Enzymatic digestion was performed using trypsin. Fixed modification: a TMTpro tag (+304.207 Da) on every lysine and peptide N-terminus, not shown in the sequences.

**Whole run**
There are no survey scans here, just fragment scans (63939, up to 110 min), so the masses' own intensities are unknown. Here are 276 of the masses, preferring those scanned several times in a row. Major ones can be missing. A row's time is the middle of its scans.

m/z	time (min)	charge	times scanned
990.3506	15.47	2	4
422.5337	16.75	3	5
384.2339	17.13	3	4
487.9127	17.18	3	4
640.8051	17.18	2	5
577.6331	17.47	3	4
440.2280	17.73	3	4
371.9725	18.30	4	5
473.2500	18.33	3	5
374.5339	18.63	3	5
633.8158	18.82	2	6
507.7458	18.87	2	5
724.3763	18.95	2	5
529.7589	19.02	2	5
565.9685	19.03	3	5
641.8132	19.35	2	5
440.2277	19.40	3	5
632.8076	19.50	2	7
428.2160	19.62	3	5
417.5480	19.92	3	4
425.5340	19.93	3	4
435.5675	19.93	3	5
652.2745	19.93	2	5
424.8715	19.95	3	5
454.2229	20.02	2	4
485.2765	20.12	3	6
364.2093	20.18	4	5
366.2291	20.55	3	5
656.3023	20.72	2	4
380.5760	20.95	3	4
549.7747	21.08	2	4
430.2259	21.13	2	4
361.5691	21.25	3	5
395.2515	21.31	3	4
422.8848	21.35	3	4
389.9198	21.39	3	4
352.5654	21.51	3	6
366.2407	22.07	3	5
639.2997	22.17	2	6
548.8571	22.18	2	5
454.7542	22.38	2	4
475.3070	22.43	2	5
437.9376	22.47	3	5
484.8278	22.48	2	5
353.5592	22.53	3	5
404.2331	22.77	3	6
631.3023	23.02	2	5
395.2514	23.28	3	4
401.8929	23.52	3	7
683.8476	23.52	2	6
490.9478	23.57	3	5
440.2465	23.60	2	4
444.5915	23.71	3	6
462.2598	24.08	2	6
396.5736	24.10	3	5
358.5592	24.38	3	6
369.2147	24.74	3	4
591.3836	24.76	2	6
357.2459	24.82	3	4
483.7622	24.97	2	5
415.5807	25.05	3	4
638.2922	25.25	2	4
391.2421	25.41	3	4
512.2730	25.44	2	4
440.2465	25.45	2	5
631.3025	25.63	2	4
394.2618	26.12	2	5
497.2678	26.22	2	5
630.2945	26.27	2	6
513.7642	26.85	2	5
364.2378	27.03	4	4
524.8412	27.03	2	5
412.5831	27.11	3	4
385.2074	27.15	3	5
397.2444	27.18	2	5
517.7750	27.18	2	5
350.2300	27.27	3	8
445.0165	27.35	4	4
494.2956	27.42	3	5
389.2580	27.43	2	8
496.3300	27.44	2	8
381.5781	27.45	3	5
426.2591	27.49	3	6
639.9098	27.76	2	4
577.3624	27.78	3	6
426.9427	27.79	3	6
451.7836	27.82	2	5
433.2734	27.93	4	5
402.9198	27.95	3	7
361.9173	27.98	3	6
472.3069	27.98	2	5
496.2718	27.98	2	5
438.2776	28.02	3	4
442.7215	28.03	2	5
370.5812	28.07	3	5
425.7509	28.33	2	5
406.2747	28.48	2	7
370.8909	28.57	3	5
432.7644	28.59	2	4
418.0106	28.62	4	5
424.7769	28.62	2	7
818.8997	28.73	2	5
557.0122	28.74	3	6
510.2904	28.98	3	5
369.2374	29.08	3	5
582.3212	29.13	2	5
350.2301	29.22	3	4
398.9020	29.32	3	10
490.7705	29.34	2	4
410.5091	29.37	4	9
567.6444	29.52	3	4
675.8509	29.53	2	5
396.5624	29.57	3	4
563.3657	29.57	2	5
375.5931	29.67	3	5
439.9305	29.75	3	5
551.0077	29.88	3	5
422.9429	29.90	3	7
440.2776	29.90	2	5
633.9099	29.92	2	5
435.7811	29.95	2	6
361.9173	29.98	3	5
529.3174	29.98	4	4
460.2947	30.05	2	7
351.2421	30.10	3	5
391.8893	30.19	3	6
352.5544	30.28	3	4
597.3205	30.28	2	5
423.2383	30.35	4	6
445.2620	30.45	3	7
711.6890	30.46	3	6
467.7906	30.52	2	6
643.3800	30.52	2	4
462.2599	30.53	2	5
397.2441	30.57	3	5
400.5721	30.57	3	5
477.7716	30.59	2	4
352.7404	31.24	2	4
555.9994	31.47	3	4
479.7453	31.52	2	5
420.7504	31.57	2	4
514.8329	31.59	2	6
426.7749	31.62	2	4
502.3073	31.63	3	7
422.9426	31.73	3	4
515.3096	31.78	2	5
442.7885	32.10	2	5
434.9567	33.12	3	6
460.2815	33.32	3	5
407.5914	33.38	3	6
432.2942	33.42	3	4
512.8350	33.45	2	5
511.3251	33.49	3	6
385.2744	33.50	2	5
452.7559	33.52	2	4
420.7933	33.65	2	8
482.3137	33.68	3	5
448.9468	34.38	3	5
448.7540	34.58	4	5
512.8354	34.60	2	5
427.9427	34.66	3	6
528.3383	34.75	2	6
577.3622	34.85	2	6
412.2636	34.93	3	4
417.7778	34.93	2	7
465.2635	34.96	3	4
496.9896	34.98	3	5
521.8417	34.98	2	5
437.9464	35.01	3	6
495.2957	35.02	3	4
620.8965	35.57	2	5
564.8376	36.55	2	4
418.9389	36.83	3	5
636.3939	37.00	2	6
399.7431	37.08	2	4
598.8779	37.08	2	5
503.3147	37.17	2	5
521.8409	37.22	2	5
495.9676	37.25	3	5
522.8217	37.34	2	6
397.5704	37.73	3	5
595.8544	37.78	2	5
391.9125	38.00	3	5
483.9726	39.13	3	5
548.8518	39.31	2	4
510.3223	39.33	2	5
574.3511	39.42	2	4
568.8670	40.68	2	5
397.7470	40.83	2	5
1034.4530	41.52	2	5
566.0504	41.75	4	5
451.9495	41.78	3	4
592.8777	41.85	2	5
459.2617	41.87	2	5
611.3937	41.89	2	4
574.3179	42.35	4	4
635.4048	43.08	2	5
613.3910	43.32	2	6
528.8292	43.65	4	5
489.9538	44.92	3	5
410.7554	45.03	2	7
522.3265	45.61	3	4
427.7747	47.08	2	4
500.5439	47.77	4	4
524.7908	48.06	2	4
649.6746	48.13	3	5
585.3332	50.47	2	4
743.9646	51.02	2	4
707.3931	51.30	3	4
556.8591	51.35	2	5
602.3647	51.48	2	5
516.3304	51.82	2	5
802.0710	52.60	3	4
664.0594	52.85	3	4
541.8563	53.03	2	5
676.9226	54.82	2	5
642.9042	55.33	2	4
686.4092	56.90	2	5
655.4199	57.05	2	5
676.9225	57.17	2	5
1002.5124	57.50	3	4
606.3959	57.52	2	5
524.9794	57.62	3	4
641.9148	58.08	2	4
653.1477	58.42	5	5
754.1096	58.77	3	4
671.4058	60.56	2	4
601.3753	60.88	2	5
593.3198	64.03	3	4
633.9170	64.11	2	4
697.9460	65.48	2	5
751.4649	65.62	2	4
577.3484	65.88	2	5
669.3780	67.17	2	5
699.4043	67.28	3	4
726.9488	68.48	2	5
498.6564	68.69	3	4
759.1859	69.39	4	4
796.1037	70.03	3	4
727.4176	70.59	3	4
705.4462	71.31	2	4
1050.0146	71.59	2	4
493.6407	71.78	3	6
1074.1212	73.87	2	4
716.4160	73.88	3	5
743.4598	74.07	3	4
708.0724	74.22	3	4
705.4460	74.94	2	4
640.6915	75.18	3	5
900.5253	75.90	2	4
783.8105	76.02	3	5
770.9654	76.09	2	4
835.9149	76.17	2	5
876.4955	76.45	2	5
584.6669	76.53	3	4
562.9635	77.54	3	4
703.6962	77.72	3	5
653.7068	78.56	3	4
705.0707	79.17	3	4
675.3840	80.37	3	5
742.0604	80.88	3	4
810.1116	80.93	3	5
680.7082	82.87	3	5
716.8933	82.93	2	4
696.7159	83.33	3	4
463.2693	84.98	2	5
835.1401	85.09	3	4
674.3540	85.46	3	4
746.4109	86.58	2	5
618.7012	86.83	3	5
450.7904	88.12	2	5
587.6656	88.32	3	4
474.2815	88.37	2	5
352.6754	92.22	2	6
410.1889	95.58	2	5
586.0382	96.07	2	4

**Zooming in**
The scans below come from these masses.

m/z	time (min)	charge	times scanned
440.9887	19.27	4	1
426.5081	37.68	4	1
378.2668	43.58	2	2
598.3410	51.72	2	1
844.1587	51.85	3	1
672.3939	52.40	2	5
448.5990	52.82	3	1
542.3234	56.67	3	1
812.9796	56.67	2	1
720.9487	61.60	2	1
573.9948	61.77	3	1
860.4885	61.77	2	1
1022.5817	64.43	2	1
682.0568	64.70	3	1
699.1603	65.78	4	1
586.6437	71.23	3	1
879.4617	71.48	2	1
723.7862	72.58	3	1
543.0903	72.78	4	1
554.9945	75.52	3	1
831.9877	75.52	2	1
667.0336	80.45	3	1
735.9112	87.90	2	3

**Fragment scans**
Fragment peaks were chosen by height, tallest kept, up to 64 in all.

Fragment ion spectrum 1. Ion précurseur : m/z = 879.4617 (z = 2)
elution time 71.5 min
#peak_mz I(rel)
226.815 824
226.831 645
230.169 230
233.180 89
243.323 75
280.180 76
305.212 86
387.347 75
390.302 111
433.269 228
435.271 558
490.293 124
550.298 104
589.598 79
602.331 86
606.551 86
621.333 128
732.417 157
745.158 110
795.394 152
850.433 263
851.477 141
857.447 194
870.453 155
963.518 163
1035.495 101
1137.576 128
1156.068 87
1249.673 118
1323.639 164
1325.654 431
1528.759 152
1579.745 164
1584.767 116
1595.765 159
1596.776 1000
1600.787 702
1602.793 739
Interpretation: QGMTQISTGDLFR
Reliability: 99%
Peaks accounted for: [(435.271, "y3"), (550.298, "y4"), (795.394, "y7"), (1137.576, "y10"), (1325.654, "y12"), (433.269, "b1"), (490.293, "b2"), (621.333, "b3"), (850.433, "b5"), (963.518, "b6"), (1323.639, "b10"), (870.453, "precursor-H2O²⁺"), (305.212, "cleaved tag")]

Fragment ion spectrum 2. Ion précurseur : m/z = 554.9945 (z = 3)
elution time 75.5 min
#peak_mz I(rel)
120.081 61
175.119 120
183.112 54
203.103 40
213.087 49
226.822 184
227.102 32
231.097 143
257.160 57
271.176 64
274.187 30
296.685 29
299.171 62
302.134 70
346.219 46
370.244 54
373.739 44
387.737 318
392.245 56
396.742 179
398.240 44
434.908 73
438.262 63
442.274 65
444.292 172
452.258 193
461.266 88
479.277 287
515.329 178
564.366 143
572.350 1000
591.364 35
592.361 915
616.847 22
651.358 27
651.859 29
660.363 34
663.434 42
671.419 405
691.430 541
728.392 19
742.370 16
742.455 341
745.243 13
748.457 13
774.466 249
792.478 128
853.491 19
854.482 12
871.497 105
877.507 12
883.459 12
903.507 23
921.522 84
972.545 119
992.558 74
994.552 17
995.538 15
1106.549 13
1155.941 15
Interpretation: SSLVTEAVGAGLVR
Reliability: 99%
Peaks accounted for: [(175.119, "y1"), (274.187, "y2"), (444.292, "y4"), (515.329, "y5"), (572.350, "y6"), (671.419, "y7"), (742.455, "y8"), (871.497, "y9"), (972.545, "y10"), (392.245, "b1"), (479.277, "b2"), (592.361, "b3"), (691.430, "b4"), (792.478, "b5"), (921.522, "b6"), (992.558, "b7"), (257.160, "y2-NH3"), (370.244, "y3-NH3"), (853.491, "y9-H2O"), (461.266, "b2-H2O"), (774.466, "b5-H2O"), (903.507, "b6-H2O"), (564.366, "a3"), (663.434, "a4"), (203.103, "TE-CO internal"), (213.087, "TE-H2O internal"), (231.097, "TE internal"), (299.171, "AVGA internal"), (302.134, "TEA internal")]

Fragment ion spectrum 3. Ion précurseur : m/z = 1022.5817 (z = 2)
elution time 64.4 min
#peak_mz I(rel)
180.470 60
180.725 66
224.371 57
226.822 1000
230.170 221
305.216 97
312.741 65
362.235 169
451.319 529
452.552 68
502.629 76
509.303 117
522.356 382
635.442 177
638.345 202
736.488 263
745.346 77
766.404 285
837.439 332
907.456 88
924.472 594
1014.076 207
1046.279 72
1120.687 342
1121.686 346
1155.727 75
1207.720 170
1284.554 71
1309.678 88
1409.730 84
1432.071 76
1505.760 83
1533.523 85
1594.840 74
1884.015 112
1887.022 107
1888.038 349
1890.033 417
Interpretation: GFEQASPSTVTLAK
Reliability: 99%
Peaks accounted for: [(451.319, "y1"), (522.356, "y2"), (635.442, "y3"), (736.488, "y4"), (1120.687, "y8"), (1207.720, "y9"), (362.235, "b1"), (509.303, "b2"), (638.345, "b3"), (766.404, "b4"), (837.439, "b5"), (924.472, "b6"), (1409.730, "b11"), (1014.076, "precursor-NH3²⁺"), (305.216, "cleaved tag"), (1121.686, "y8 isotope")]

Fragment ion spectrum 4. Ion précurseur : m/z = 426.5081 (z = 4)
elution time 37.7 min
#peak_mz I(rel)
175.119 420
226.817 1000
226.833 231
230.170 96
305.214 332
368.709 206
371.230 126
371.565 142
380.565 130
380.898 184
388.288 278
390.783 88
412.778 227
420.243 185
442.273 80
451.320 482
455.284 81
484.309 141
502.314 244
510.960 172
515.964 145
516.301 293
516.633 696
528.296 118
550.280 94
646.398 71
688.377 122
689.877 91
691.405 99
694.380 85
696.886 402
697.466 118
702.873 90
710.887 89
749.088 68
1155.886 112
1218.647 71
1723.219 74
Interpretation: no confident match

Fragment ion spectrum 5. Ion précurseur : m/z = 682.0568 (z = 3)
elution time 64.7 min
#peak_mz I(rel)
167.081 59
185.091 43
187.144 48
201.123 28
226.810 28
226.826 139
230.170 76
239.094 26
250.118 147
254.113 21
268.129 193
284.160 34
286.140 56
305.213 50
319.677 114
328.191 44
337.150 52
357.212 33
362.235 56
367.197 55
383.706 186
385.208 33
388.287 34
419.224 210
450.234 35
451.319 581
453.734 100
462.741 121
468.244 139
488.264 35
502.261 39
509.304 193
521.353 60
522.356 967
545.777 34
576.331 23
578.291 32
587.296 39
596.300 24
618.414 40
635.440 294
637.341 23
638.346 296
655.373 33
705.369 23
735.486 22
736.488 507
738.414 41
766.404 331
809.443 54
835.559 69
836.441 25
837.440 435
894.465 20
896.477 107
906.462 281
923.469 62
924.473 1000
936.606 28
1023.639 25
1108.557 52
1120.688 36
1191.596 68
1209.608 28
The same neutral mass as scan 3, in a different charge state and at about the same time. Recurring here: scan 3's b4, b5, b6, y1, y2, y3, y4 and y8.
Interpretation: GFEQASPSTVTLAK
Reliability: 99%
Peaks accounted for: [(451.319, "y1"), (522.356, "y2"), (635.440, "y3"), (736.488, "y4"), (835.559, "y5"), (936.606, "y6"), (1023.639, "y7"), (1120.688, "y8"), (362.235, "b1"), (509.304, "b2"), (638.346, "b3"), (766.404, "b4"), (837.440, "b5"), (924.473, "b6"), (1108.557, "b8"), (1209.608, "b9"), (618.414, "y3-NH3"), (906.462, "b6-H2O"), (1191.596, "b9-H2O"), (738.414, "a4"), (809.443, "a5"), (896.477, "a6"), (167.081, "SP-H2O internal"), (185.091, "SP internal"), (201.123, "TV internal"), (268.129, "PST-H2O internal"), (286.140, "PST internal"), (385.208, "PSTV internal"), (305.213, "cleaved tag")]

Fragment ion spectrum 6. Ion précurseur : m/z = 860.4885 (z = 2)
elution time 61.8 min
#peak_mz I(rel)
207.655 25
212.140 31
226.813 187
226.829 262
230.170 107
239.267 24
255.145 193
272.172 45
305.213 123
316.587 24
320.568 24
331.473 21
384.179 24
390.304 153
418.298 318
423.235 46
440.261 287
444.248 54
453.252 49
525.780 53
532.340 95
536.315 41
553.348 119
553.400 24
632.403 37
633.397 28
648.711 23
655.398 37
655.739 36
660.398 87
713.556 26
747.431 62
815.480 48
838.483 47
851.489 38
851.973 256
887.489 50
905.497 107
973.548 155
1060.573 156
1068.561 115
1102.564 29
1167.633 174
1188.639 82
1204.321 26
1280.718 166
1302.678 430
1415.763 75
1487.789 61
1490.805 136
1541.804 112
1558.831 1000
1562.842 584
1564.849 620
Interpretation: INQSGTYVLPAPR
Reliability: 99%
Peaks accounted for: [(272.172, "y2"), (440.261, "y4"), (553.348, "y5"), (815.480, "y7"), (973.548, "y9"), (1060.573, "y10"), (1188.639, "y11"), (1302.678, "y12"), (418.298, "b1"), (532.340, "b2"), (660.398, "b3"), (747.431, "b4"), (905.497, "b6"), (1068.561, "b7"), (1167.633, "b8"), (1280.718, "b9"), (255.145, "y2-NH3"), (423.235, "y4-NH3"), (536.315, "y5-NH3"), (887.489, "b6-H2O"), (390.304, "a1"), (632.403, "a3"), (851.489, "precursor-H2O²⁺"), (851.973, "precursor-NH3²⁺"), (305.213, "cleaved tag")]

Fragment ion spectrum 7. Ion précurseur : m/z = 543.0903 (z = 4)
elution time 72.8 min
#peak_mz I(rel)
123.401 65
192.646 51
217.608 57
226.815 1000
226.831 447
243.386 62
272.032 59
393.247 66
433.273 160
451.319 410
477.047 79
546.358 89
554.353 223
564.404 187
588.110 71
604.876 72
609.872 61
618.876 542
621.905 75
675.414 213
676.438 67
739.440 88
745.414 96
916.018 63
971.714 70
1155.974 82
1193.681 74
Interpretation: QLEKELQQLK
Reliability: 99%
Peaks accounted for: [(451.319, "y1"), (564.404, "y2"), (433.273, "b1"), (546.358, "b2"), (554.353, "b4²⁺"), (618.876, "b5²⁺"), (675.414, "b6²⁺"), (739.440, "b7²⁺"), (609.872, "b5-H2O²⁺")]

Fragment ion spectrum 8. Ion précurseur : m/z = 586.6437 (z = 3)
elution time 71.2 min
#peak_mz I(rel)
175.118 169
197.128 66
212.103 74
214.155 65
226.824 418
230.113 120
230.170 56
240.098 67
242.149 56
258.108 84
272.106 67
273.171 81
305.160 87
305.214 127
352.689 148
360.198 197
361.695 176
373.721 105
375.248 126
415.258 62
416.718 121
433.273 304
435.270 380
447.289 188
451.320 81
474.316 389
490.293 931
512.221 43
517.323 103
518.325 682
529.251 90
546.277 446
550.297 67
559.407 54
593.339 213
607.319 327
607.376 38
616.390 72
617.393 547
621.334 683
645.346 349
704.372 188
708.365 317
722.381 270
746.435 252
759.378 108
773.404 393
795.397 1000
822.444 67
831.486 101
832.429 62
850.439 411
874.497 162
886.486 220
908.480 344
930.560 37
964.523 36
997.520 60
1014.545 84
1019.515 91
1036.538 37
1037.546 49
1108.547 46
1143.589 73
The same neutral mass as scan 1, in a different charge state and at about the same time. Recurring here: scan 1's b1, b2, b3, b5, y3, y4 and y7.
Interpretation: QGMTQISTGDLFR
Reliability: 99%
Peaks accounted for: [(175.118, "y1"), (435.270, "y3"), (550.297, "y4"), (607.319, "y5"), (708.365, "y6"), (795.397, "y7"), (908.480, "y8"), (1036.538, "y9"), (433.273, "b1"), (490.293, "b2"), (621.334, "b3"), (722.381, "b4"), (850.439, "b5"), (305.160, "y2-NH3"), (1019.515, "y9-NH3"), (704.372, "b4-H2O"), (832.429, "b5-H2O"), (593.339, "a3"), (822.444, "a5"), (212.103, "TQ-H2O internal"), (214.155, "QI-CO internal"), (230.113, "TQ internal"), (242.149, "QI internal"), (305.214, "cleaved tag")]
Further peaks fit a co-eluting peptide: AAAVEQLQVWGQR/3 at m/z 587.33, with y3 360.198, b2 447.289, b3 518.325, y4 546.277, b4 617.393, y5 645.346, b5 746.435, y6 773.404, b6 874.497, y7 886.486, y8 1014.545, y9 1143.589

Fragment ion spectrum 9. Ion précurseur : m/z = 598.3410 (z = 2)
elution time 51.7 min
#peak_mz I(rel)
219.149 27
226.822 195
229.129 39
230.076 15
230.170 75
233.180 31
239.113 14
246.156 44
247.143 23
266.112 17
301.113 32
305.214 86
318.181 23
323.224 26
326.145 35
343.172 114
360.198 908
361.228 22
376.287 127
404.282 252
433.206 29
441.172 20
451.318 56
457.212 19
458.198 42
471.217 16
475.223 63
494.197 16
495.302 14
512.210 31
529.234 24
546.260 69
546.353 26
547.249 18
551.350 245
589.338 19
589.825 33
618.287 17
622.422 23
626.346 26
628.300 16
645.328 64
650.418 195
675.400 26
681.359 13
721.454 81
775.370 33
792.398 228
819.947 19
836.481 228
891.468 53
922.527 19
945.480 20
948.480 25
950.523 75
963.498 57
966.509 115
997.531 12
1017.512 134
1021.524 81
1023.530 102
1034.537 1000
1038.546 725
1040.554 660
Interpretation: VFVADNAR
Reliability: 99%
Peaks accounted for: [(246.156, "y2"), (360.198, "y3"), (475.223, "y4"), (546.260, "y5"), (645.328, "y6"), (792.398, "y7"), (404.282, "b1"), (551.350, "b2"), (650.418, "b3"), (721.454, "b4"), (836.481, "b5"), (950.523, "b6"), (229.129, "y2-NH3"), (343.172, "y3-NH3"), (457.212, "y4-H2O"), (458.198, "y4-NH3"), (529.234, "y5-NH3"), (628.300, "y6-NH3"), (775.370, "y7-NH3"), (376.287, "a1"), (622.422, "a3"), (922.527, "a6"), (589.338, "precursor-H2O²⁺"), (589.825, "precursor-NH3²⁺"), (219.149, "FV-CO internal"), (230.076, "DN internal"), (247.143, "FV internal"), (301.113, "ADN internal"), (318.181, "FVA internal"), (433.206, "FVAD internal"), (305.214, "cleaved tag")]

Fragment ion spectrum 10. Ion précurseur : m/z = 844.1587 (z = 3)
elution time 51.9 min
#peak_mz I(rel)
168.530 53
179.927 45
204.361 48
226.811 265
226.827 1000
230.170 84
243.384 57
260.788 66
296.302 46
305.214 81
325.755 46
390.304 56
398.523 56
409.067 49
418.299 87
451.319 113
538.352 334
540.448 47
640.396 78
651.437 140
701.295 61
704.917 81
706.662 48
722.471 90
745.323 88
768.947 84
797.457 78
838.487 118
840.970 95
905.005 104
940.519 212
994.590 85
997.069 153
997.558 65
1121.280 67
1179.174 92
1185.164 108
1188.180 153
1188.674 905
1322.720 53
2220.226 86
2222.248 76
Interpretation: ITQKEAEQGSQAISK
Reliability: 99%
Peaks accounted for: [(451.319, "y1"), (538.352, "y2"), (651.437, "y3"), (722.471, "y4"), (994.590, "y7"), (1322.720, "y10"), (418.299, "b1"), (640.396, "b6²⁺"), (704.917, "b7²⁺"), (768.947, "b8²⁺"), (797.457, "b9²⁺"), (840.970, "b10²⁺"), (905.005, "b11²⁺"), (940.519, "b12²⁺"), (997.069, "b13²⁺"), (997.558, "y13-H2O²⁺"), (390.304, "a1"), (838.487, "precursor-NH3³⁺"), (305.214, "cleaved tag")]

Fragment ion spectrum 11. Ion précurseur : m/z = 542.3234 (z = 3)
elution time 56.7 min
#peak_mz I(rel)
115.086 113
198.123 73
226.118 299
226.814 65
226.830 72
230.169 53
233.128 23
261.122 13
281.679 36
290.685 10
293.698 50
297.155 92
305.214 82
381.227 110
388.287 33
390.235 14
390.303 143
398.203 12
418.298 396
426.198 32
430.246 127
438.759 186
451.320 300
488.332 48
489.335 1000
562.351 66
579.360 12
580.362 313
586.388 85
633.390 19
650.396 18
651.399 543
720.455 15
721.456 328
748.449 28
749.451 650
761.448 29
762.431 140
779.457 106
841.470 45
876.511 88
Interpretation: IAPYPQAEK
Reliability: 99%
Peaks accounted for: [(451.320, "y1"), (580.362, "y2"), (290.685, "y2²⁺"), (651.399, "y3"), (779.457, "y4"), (390.235, "y4²⁺"), (876.511, "y5"), (438.759, "y5²⁺"), (418.298, "b1"), (489.335, "b2"), (586.388, "b3"), (749.451, "b4"), (562.351, "y2-H2O"), (281.679, "y2-H2O²⁺"), (633.390, "y3-H2O"), (761.448, "y4-H2O"), (762.431, "y4-NH3"), (381.227, "y4-H2O²⁺"), (430.246, "y5-NH3²⁺"), (390.303, "a1"), (721.456, "a4"), (198.123, "PQ-CO internal"), (226.118, "PQ internal"), (233.128, "PY-CO internal"), (261.122, "PY internal"), (297.155, "PQA internal"), (426.198, "PQAE internal"), (305.214, "cleaved tag")]

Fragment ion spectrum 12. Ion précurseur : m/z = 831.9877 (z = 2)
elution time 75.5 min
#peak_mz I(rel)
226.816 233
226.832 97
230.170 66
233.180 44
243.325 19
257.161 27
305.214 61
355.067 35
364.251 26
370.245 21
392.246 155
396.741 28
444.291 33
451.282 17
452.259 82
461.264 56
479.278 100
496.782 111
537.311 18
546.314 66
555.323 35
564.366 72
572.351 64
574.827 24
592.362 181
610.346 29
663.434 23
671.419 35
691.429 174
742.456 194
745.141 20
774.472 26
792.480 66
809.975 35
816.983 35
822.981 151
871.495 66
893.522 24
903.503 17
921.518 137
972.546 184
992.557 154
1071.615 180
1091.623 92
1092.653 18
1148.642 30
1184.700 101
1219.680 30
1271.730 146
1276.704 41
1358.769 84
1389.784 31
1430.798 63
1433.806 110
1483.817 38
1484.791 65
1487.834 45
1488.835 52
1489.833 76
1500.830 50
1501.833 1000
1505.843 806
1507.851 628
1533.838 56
The same neutral mass as scan 2, in a different charge state and at about the same time. The peaks in common include scan 2's b6, b7, y4, y6, y7, y8, y9 and y10.
Interpretation: SSLVTEAVGAGLVR
Reliability: 99%
Peaks accounted for: [(444.291, "y4"), (572.351, "y6"), (671.419, "y7"), (742.456, "y8"), (871.495, "y9"), (972.546, "y10"), (1071.615, "y11"), (1184.700, "y12"), (1271.730, "y13"), (392.246, "b1"), (479.278, "b2"), (592.362, "b3"), (691.429, "b4"), (792.480, "b5"), (921.518, "b6"), (992.557, "b7"), (1091.623, "b8"), (1148.642, "b9"), (1219.680, "b10"), (1276.704, "b11"), (1389.784, "b12"), (257.161, "y2-NH3"), (370.245, "y3-NH3"), (555.323, "y6-NH3"), (461.264, "b2-H2O"), (774.472, "b5-H2O"), (903.503, "b6-H2O"), (364.251, "a1"), (451.282, "a2"), (564.366, "a3"), (663.434, "a4"), (893.522, "a6"), (822.981, "precursor-H2O²⁺"), (305.214, "cleaved tag")]

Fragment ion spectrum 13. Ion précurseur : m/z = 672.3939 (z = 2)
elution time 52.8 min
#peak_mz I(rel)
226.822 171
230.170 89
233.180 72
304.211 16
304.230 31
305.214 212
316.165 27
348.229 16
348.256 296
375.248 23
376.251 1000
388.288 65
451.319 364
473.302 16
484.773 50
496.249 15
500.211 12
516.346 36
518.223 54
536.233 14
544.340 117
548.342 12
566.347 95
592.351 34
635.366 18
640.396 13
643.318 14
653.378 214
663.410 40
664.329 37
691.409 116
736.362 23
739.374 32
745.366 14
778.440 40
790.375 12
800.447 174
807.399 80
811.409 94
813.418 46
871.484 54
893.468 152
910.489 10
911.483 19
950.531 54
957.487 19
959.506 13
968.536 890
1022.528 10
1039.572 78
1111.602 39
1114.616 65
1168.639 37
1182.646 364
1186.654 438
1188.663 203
Interpretation: APAFSDK
Reliability: 99%
Peaks accounted for: [(451.319, "y1"), (566.347, "y2"), (653.378, "y3"), (800.447, "y4"), (871.484, "y5"), (968.536, "y6"), (484.773, "y6²⁺"), (376.251, "b1"), (473.302, "b2"), (544.340, "b3"), (691.409, "b4"), (778.440, "b5"), (893.468, "b6"), (548.342, "y2-H2O"), (635.366, "y3-H2O"), (950.531, "y6-H2O"), (348.256, "a1"), (516.346, "a3"), (663.410, "a4"), (316.165, "PAF internal"), (518.223, "PAFSD internal"), (305.214, "cleaved tag")]

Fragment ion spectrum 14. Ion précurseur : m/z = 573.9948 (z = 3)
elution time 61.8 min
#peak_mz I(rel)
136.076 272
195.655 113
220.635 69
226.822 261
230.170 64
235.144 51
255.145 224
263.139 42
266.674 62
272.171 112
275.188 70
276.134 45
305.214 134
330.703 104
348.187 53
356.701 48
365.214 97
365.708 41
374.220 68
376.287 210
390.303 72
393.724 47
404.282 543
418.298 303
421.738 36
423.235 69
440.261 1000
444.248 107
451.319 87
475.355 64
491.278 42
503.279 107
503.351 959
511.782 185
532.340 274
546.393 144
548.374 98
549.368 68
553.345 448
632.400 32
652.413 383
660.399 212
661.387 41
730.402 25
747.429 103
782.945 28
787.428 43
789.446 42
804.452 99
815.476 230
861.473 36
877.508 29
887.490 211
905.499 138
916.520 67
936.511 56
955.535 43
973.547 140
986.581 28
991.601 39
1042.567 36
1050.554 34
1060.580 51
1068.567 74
The same neutral mass as scan 6, at another charge and at about the same time. The peaks in common include scan 6's b6, b7, y2, y4, y5, y7, y9 and y10.
Interpretation: INQSGTYVLPAPR
Reliability: 99%
Peaks accounted for: [(272.171, "y2"), (440.261, "y4"), (220.635, "y4²⁺"), (553.345, "y5"), (652.413, "y6"), (815.476, "y7"), (916.520, "y8"), (973.547, "y9"), (1060.580, "y10"), (418.298, "b1"), (532.340, "b2"), (660.399, "b3"), (747.429, "b4"), (804.452, "b5"), (905.499, "b6"), (1068.567, "b7"), (255.145, "y2-NH3"), (423.235, "y4-NH3"), (955.535, "y9-H2O"), (1042.567, "y10-H2O"), (730.402, "b4-NH3"), (787.428, "b5-NH3"), (887.490, "b6-H2O"), (1050.554, "b7-H2O"), (390.303, "a1"), (632.400, "a3"), (877.508, "a6"), (235.144, "YV-CO internal"), (263.139, "YV internal"), (136.076, "imm Y"), (305.214, "cleaved tag")]

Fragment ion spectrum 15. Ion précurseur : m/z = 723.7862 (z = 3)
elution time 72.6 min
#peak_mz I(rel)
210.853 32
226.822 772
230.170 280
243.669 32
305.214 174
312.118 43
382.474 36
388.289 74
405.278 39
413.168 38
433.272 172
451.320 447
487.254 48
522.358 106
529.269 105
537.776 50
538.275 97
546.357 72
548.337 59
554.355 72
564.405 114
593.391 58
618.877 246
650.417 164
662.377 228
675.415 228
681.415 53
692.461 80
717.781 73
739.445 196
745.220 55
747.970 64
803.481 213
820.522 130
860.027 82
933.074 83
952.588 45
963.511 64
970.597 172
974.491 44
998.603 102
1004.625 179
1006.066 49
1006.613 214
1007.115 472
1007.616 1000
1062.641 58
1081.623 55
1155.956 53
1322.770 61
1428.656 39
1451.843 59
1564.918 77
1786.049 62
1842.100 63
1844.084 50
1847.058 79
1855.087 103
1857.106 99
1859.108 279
Same neutral mass as scan 7, at another charge and at about the same time. The peaks in common include that scan's b1, b2, b4²⁺, b5²⁺, b6²⁺, b7²⁺, y1 and y2.
Interpretation: QLEKELQQLK
Reliability: 99%
Peaks accounted for: [(451.320, "y1"), (564.405, "y2"), (692.461, "y3"), (820.522, "y4"), (1062.641, "y6"), (747.970, "y7²⁺"), (433.272, "b1"), (546.357, "b2"), (554.355, "b4²⁺"), (618.877, "b5²⁺"), (675.415, "b6²⁺"), (739.445, "b7²⁺"), (803.481, "b8²⁺"), (860.027, "b9²⁺"), (405.278, "a1"), (717.781, "precursor-H2O³⁺"), (305.214, "cleaved tag")]

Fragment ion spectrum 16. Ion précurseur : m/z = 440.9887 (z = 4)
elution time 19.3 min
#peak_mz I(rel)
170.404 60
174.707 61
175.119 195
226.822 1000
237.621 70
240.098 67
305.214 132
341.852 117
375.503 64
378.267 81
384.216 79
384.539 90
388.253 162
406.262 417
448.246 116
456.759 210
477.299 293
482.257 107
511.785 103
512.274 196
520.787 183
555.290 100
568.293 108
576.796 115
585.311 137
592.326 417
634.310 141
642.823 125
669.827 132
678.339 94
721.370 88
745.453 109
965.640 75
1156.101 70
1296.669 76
Interpretation: TADEQQAPRRER
Reliability: 99%
Peaks accounted for: [(175.119, "y1"), (456.759, "y7²⁺"), (520.787, "y8²⁺"), (585.311, "y9²⁺"), (642.823, "y10²⁺"), (678.339, "y11²⁺"), (406.262, "b1"), (477.299, "b2"), (592.326, "b3"), (721.370, "b4"), (384.216, "y6-NH3²⁺"), (448.246, "y7-NH3²⁺"), (511.785, "y8-H2O²⁺"), (512.274, "y8-NH3²⁺"), (576.796, "y9-NH3²⁺"), (634.310, "y10-NH3²⁺"), (669.827, "y11-NH3²⁺"), (378.267, "a1"), (305.214, "cleaved tag")]

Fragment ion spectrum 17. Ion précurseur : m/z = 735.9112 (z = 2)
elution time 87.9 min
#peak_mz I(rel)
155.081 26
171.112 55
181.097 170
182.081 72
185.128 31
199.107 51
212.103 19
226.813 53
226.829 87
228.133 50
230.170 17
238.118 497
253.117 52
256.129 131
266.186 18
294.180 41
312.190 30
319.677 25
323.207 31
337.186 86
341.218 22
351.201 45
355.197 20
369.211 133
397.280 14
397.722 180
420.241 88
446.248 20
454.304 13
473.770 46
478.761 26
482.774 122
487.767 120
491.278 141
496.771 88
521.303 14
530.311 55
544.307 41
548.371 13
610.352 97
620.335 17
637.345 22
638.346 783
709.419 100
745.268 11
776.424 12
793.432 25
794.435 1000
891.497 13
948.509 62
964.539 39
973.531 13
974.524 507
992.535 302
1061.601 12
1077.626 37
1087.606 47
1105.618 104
Interpretation: DAFVGPTLIAY
Reliability: 99%
Peaks accounted for: [(182.081, "y1"), (253.117, "y2"), (420.241, "b1"), (491.278, "b2"), (638.346, "b3"), (794.435, "b5"), (992.535, "b7"), (1105.618, "b8"), (620.335, "b3-H2O"), (776.424, "b5-H2O"), (974.524, "b7-H2O"), (1087.606, "b8-H2O"), (610.352, "a3"), (964.539, "a7"), (1077.626, "a8"), (155.081, "GP internal"), (171.112, "PT-CO internal"), (181.097, "PT-H2O internal"), (185.128, "IA internal"), (199.107, "PT internal"), (238.118, "GPT-H2O internal"), (256.129, "GPT internal"), (294.180, "PTL-H2O internal"), (312.190, "PTL internal"), (355.197, "VGPT internal"), (369.211, "GPTL internal")]

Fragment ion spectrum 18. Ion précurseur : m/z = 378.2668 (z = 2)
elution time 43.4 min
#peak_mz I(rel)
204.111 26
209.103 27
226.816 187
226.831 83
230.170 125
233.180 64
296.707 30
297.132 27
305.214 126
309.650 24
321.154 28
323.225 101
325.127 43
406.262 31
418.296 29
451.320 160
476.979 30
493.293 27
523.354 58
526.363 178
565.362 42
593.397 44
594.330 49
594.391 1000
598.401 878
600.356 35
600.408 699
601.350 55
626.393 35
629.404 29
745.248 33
Interpretation: unassigned

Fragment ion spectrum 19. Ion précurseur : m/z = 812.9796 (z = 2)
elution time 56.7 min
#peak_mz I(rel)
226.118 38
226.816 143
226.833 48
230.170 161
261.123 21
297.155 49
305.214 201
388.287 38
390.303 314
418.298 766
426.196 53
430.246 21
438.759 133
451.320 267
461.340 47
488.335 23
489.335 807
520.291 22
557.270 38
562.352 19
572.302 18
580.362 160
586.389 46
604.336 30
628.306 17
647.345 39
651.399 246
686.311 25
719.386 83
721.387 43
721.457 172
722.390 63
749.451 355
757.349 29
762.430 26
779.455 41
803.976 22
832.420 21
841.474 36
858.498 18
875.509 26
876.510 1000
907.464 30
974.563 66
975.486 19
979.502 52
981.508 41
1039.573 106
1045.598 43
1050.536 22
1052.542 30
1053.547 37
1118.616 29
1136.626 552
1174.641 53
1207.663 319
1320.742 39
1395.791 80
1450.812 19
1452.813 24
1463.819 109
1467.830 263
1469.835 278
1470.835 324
The same neutral mass as scan 11, in a different charge state and at about the same time. The peaks in common include scan 11's b3, b4, y1, y2, y3, y4, y5 and y5²⁺.
Interpretation: IAPYPQAEK
Reliability: 99%
Peaks accounted for: [(451.320, "y1"), (580.362, "y2"), (651.399, "y3"), (779.455, "y4"), (876.510, "y5"), (438.759, "y5²⁺"), (1039.573, "y6"), (520.291, "y6²⁺"), (1136.626, "y7"), (1207.663, "y8"), (604.336, "y8²⁺"), (418.298, "b1"), (489.335, "b2"), (586.389, "b3"), (749.451, "b4"), (974.563, "b6"), (1045.598, "b7"), (1174.641, "b8"), (562.352, "y2-H2O"), (762.430, "y4-NH3"), (858.498, "y5-H2O"), (430.246, "y5-NH3²⁺"), (1118.616, "y7-H2O"), (390.303, "a1"), (461.340, "a2"), (721.457, "a4"), (803.976, "precursor-H2O²⁺"), (226.118, "PQ internal"), (261.123, "PY internal"), (297.155, "PQA internal"), (426.196, "PQAE internal"), (557.270, "PYPQA internal"), (686.311, "PYPQAE internal"), (305.214, "cleaved tag")]

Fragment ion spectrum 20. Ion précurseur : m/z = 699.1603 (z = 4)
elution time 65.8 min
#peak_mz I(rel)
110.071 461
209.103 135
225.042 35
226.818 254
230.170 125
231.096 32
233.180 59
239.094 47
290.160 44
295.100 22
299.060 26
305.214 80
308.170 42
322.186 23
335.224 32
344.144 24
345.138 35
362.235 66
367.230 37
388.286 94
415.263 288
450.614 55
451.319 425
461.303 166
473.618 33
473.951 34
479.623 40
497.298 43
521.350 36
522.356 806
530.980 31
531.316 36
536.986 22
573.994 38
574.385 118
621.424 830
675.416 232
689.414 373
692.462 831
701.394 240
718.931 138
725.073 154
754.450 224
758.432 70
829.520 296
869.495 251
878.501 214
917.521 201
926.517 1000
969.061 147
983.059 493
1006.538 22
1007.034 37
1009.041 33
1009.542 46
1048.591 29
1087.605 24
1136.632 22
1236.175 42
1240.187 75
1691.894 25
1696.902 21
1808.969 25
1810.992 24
Interpretation: GVIDIDKSATENIHAVAK
Reliability: 99%
Peaks accounted for: [(451.319, "y1"), (522.356, "y2"), (621.424, "y3"), (692.462, "y4"), (829.520, "y5"), (415.263, "y5²⁺"), (362.235, "b1"), (461.303, "b2"), (574.385, "b3"), (689.414, "b4"), (917.521, "b6"), (675.416, "b7²⁺"), (718.931, "b8²⁺"), (754.450, "b9²⁺"), (869.495, "b11²⁺"), (926.517, "b12²⁺"), (983.059, "b13²⁺"), (701.394, "b14³⁺"), (725.073, "b15³⁺"), (1136.632, "b16²⁺"), (209.103, "HA internal"), (231.096, "TE internal"), (308.170, "HAV internal"), (322.186, "IHA internal"), (344.144, "DID internal"), (345.138, "TEN internal"), (110.071, "imm H"), (305.214, "cleaved tag")]

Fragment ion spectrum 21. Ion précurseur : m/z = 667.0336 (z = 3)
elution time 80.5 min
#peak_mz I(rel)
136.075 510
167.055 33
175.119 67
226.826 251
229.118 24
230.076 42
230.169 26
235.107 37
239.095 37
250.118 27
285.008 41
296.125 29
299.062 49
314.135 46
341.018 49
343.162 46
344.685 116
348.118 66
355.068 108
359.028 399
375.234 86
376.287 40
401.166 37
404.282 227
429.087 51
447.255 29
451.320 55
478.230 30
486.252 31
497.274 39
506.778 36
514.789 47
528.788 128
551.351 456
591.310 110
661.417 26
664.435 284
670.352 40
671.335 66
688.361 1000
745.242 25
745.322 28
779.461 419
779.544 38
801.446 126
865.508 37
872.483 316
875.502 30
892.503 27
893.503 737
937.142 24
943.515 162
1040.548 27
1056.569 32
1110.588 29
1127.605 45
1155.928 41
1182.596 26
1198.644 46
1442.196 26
Interpretation: VFIDNYAAIPSESIR
Reliability: 99%
Peaks accounted for: [(175.119, "y1"), (375.234, "y3"), (591.310, "y5"), (688.361, "y6"), (344.685, "y6²⁺"), (801.446, "y7"), (872.483, "y8"), (943.515, "y9"), (404.282, "b1"), (551.351, "b2"), (664.435, "b3"), (779.461, "b4"), (893.503, "b5"), (1056.569, "b6"), (1127.605, "b7"), (1198.644, "b8"), (670.352, "y6-H2O"), (671.335, "y6-NH3"), (875.502, "b5-H2O"), (1110.588, "b7-NH3"), (376.287, "a1"), (865.508, "a5"), (229.118, "ID internal"), (230.076, "DN internal"), (235.107, "YA internal"), (296.125, "PSE-H2O internal"), (314.135, "PSE internal"), (343.162, "IDN internal"), (401.166, "PSES internal"), (136.075, "imm Y")]

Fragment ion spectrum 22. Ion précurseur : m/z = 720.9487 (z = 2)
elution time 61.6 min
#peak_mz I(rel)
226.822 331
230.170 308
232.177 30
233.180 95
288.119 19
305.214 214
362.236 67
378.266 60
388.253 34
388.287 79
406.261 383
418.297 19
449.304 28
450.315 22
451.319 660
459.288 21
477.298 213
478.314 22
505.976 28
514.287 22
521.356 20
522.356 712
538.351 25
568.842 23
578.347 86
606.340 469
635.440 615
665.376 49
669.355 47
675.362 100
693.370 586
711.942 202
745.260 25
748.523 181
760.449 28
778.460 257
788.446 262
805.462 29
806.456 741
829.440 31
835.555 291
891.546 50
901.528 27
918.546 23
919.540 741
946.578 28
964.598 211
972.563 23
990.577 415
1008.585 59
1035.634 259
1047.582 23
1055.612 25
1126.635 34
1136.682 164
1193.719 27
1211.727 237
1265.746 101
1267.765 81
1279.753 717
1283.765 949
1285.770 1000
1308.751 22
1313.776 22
Interpretation: TAESILAK
Reliability: 99%
Peaks accounted for: [(451.319, "y1"), (522.356, "y2"), (635.440, "y3"), (748.523, "y4"), (835.555, "y5"), (964.598, "y6"), (1035.634, "y7"), (406.261, "b1"), (477.298, "b2"), (606.340, "b3"), (693.370, "b4"), (806.456, "b5"), (919.540, "b6"), (990.577, "b7"), (946.578, "y6-H2O"), (459.288, "b2-H2O"), (675.362, "b4-H2O"), (788.446, "b5-H2O"), (901.528, "b6-H2O"), (972.563, "b7-H2O"), (378.266, "a1"), (449.304, "a2"), (578.347, "a3"), (665.376, "a4"), (778.460, "a5"), (891.546, "a6"), (711.942, "precursor-H2O²⁺"), (288.119, "AES internal"), (305.214, "cleaved tag")]

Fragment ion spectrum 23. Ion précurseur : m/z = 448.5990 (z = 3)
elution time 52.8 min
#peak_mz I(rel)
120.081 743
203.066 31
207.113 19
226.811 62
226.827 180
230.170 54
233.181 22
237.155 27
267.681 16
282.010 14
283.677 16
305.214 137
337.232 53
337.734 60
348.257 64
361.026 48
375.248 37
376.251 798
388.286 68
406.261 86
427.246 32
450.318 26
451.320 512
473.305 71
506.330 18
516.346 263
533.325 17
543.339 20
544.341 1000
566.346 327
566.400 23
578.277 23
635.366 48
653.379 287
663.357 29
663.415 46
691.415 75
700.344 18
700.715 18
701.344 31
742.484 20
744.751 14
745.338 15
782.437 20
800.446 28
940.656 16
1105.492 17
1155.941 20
Same neutral mass as scan 13, at another charge and at about the same time. Recurring here: scan 13's b1, b2, b3, b4, y1, y2, y3 and y4.
Interpretation: APAFSDK
Reliability: 99%
Peaks accounted for: [(451.320, "y1"), (566.346, "y2"), (283.677, "y2²⁺"), (653.379, "y3"), (800.446, "y4"), (376.251, "b1"), (473.305, "b2"), (544.341, "b3"), (691.415, "b4"), (635.366, "y3-H2O"), (782.437, "y4-H2O"), (348.257, "a1"), (516.346, "a3"), (663.415, "a4"), (203.066, "SD internal"), (120.081, "imm F"), (305.214, "cleaved tag")]

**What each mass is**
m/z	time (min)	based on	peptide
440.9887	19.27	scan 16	TADEQQAPRRER
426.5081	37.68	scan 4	not assigned
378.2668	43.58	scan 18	not assigned
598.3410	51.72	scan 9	VFVADNAR
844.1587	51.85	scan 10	ITQKEAEQGSQAISK
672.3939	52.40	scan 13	APAFSDK
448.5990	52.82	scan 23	APAFSDK
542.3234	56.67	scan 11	IAPYPQAEK
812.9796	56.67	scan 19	IAPYPQAEK
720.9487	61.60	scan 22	TAESILAK
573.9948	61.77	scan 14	INQSGTYVLPAPR
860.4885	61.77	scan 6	INQSGTYVLPAPR
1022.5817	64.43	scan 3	GFEQASPSTVTLAK
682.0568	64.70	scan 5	GFEQASPSTVTLAK
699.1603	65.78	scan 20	GVIDIDKSATENIHAVAK
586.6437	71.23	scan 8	QGMTQISTGDLFR
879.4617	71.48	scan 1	QGMTQISTGDLFR
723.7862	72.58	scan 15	QLEKELQQLK
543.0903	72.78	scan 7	QLEKELQQLK
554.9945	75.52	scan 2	SSLVTEAVGAGLVR
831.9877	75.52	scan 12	SSLVTEAVGAGLVR
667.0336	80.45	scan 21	VFIDNYAAIPSESIR
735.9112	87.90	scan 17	DAFVGPTLIAY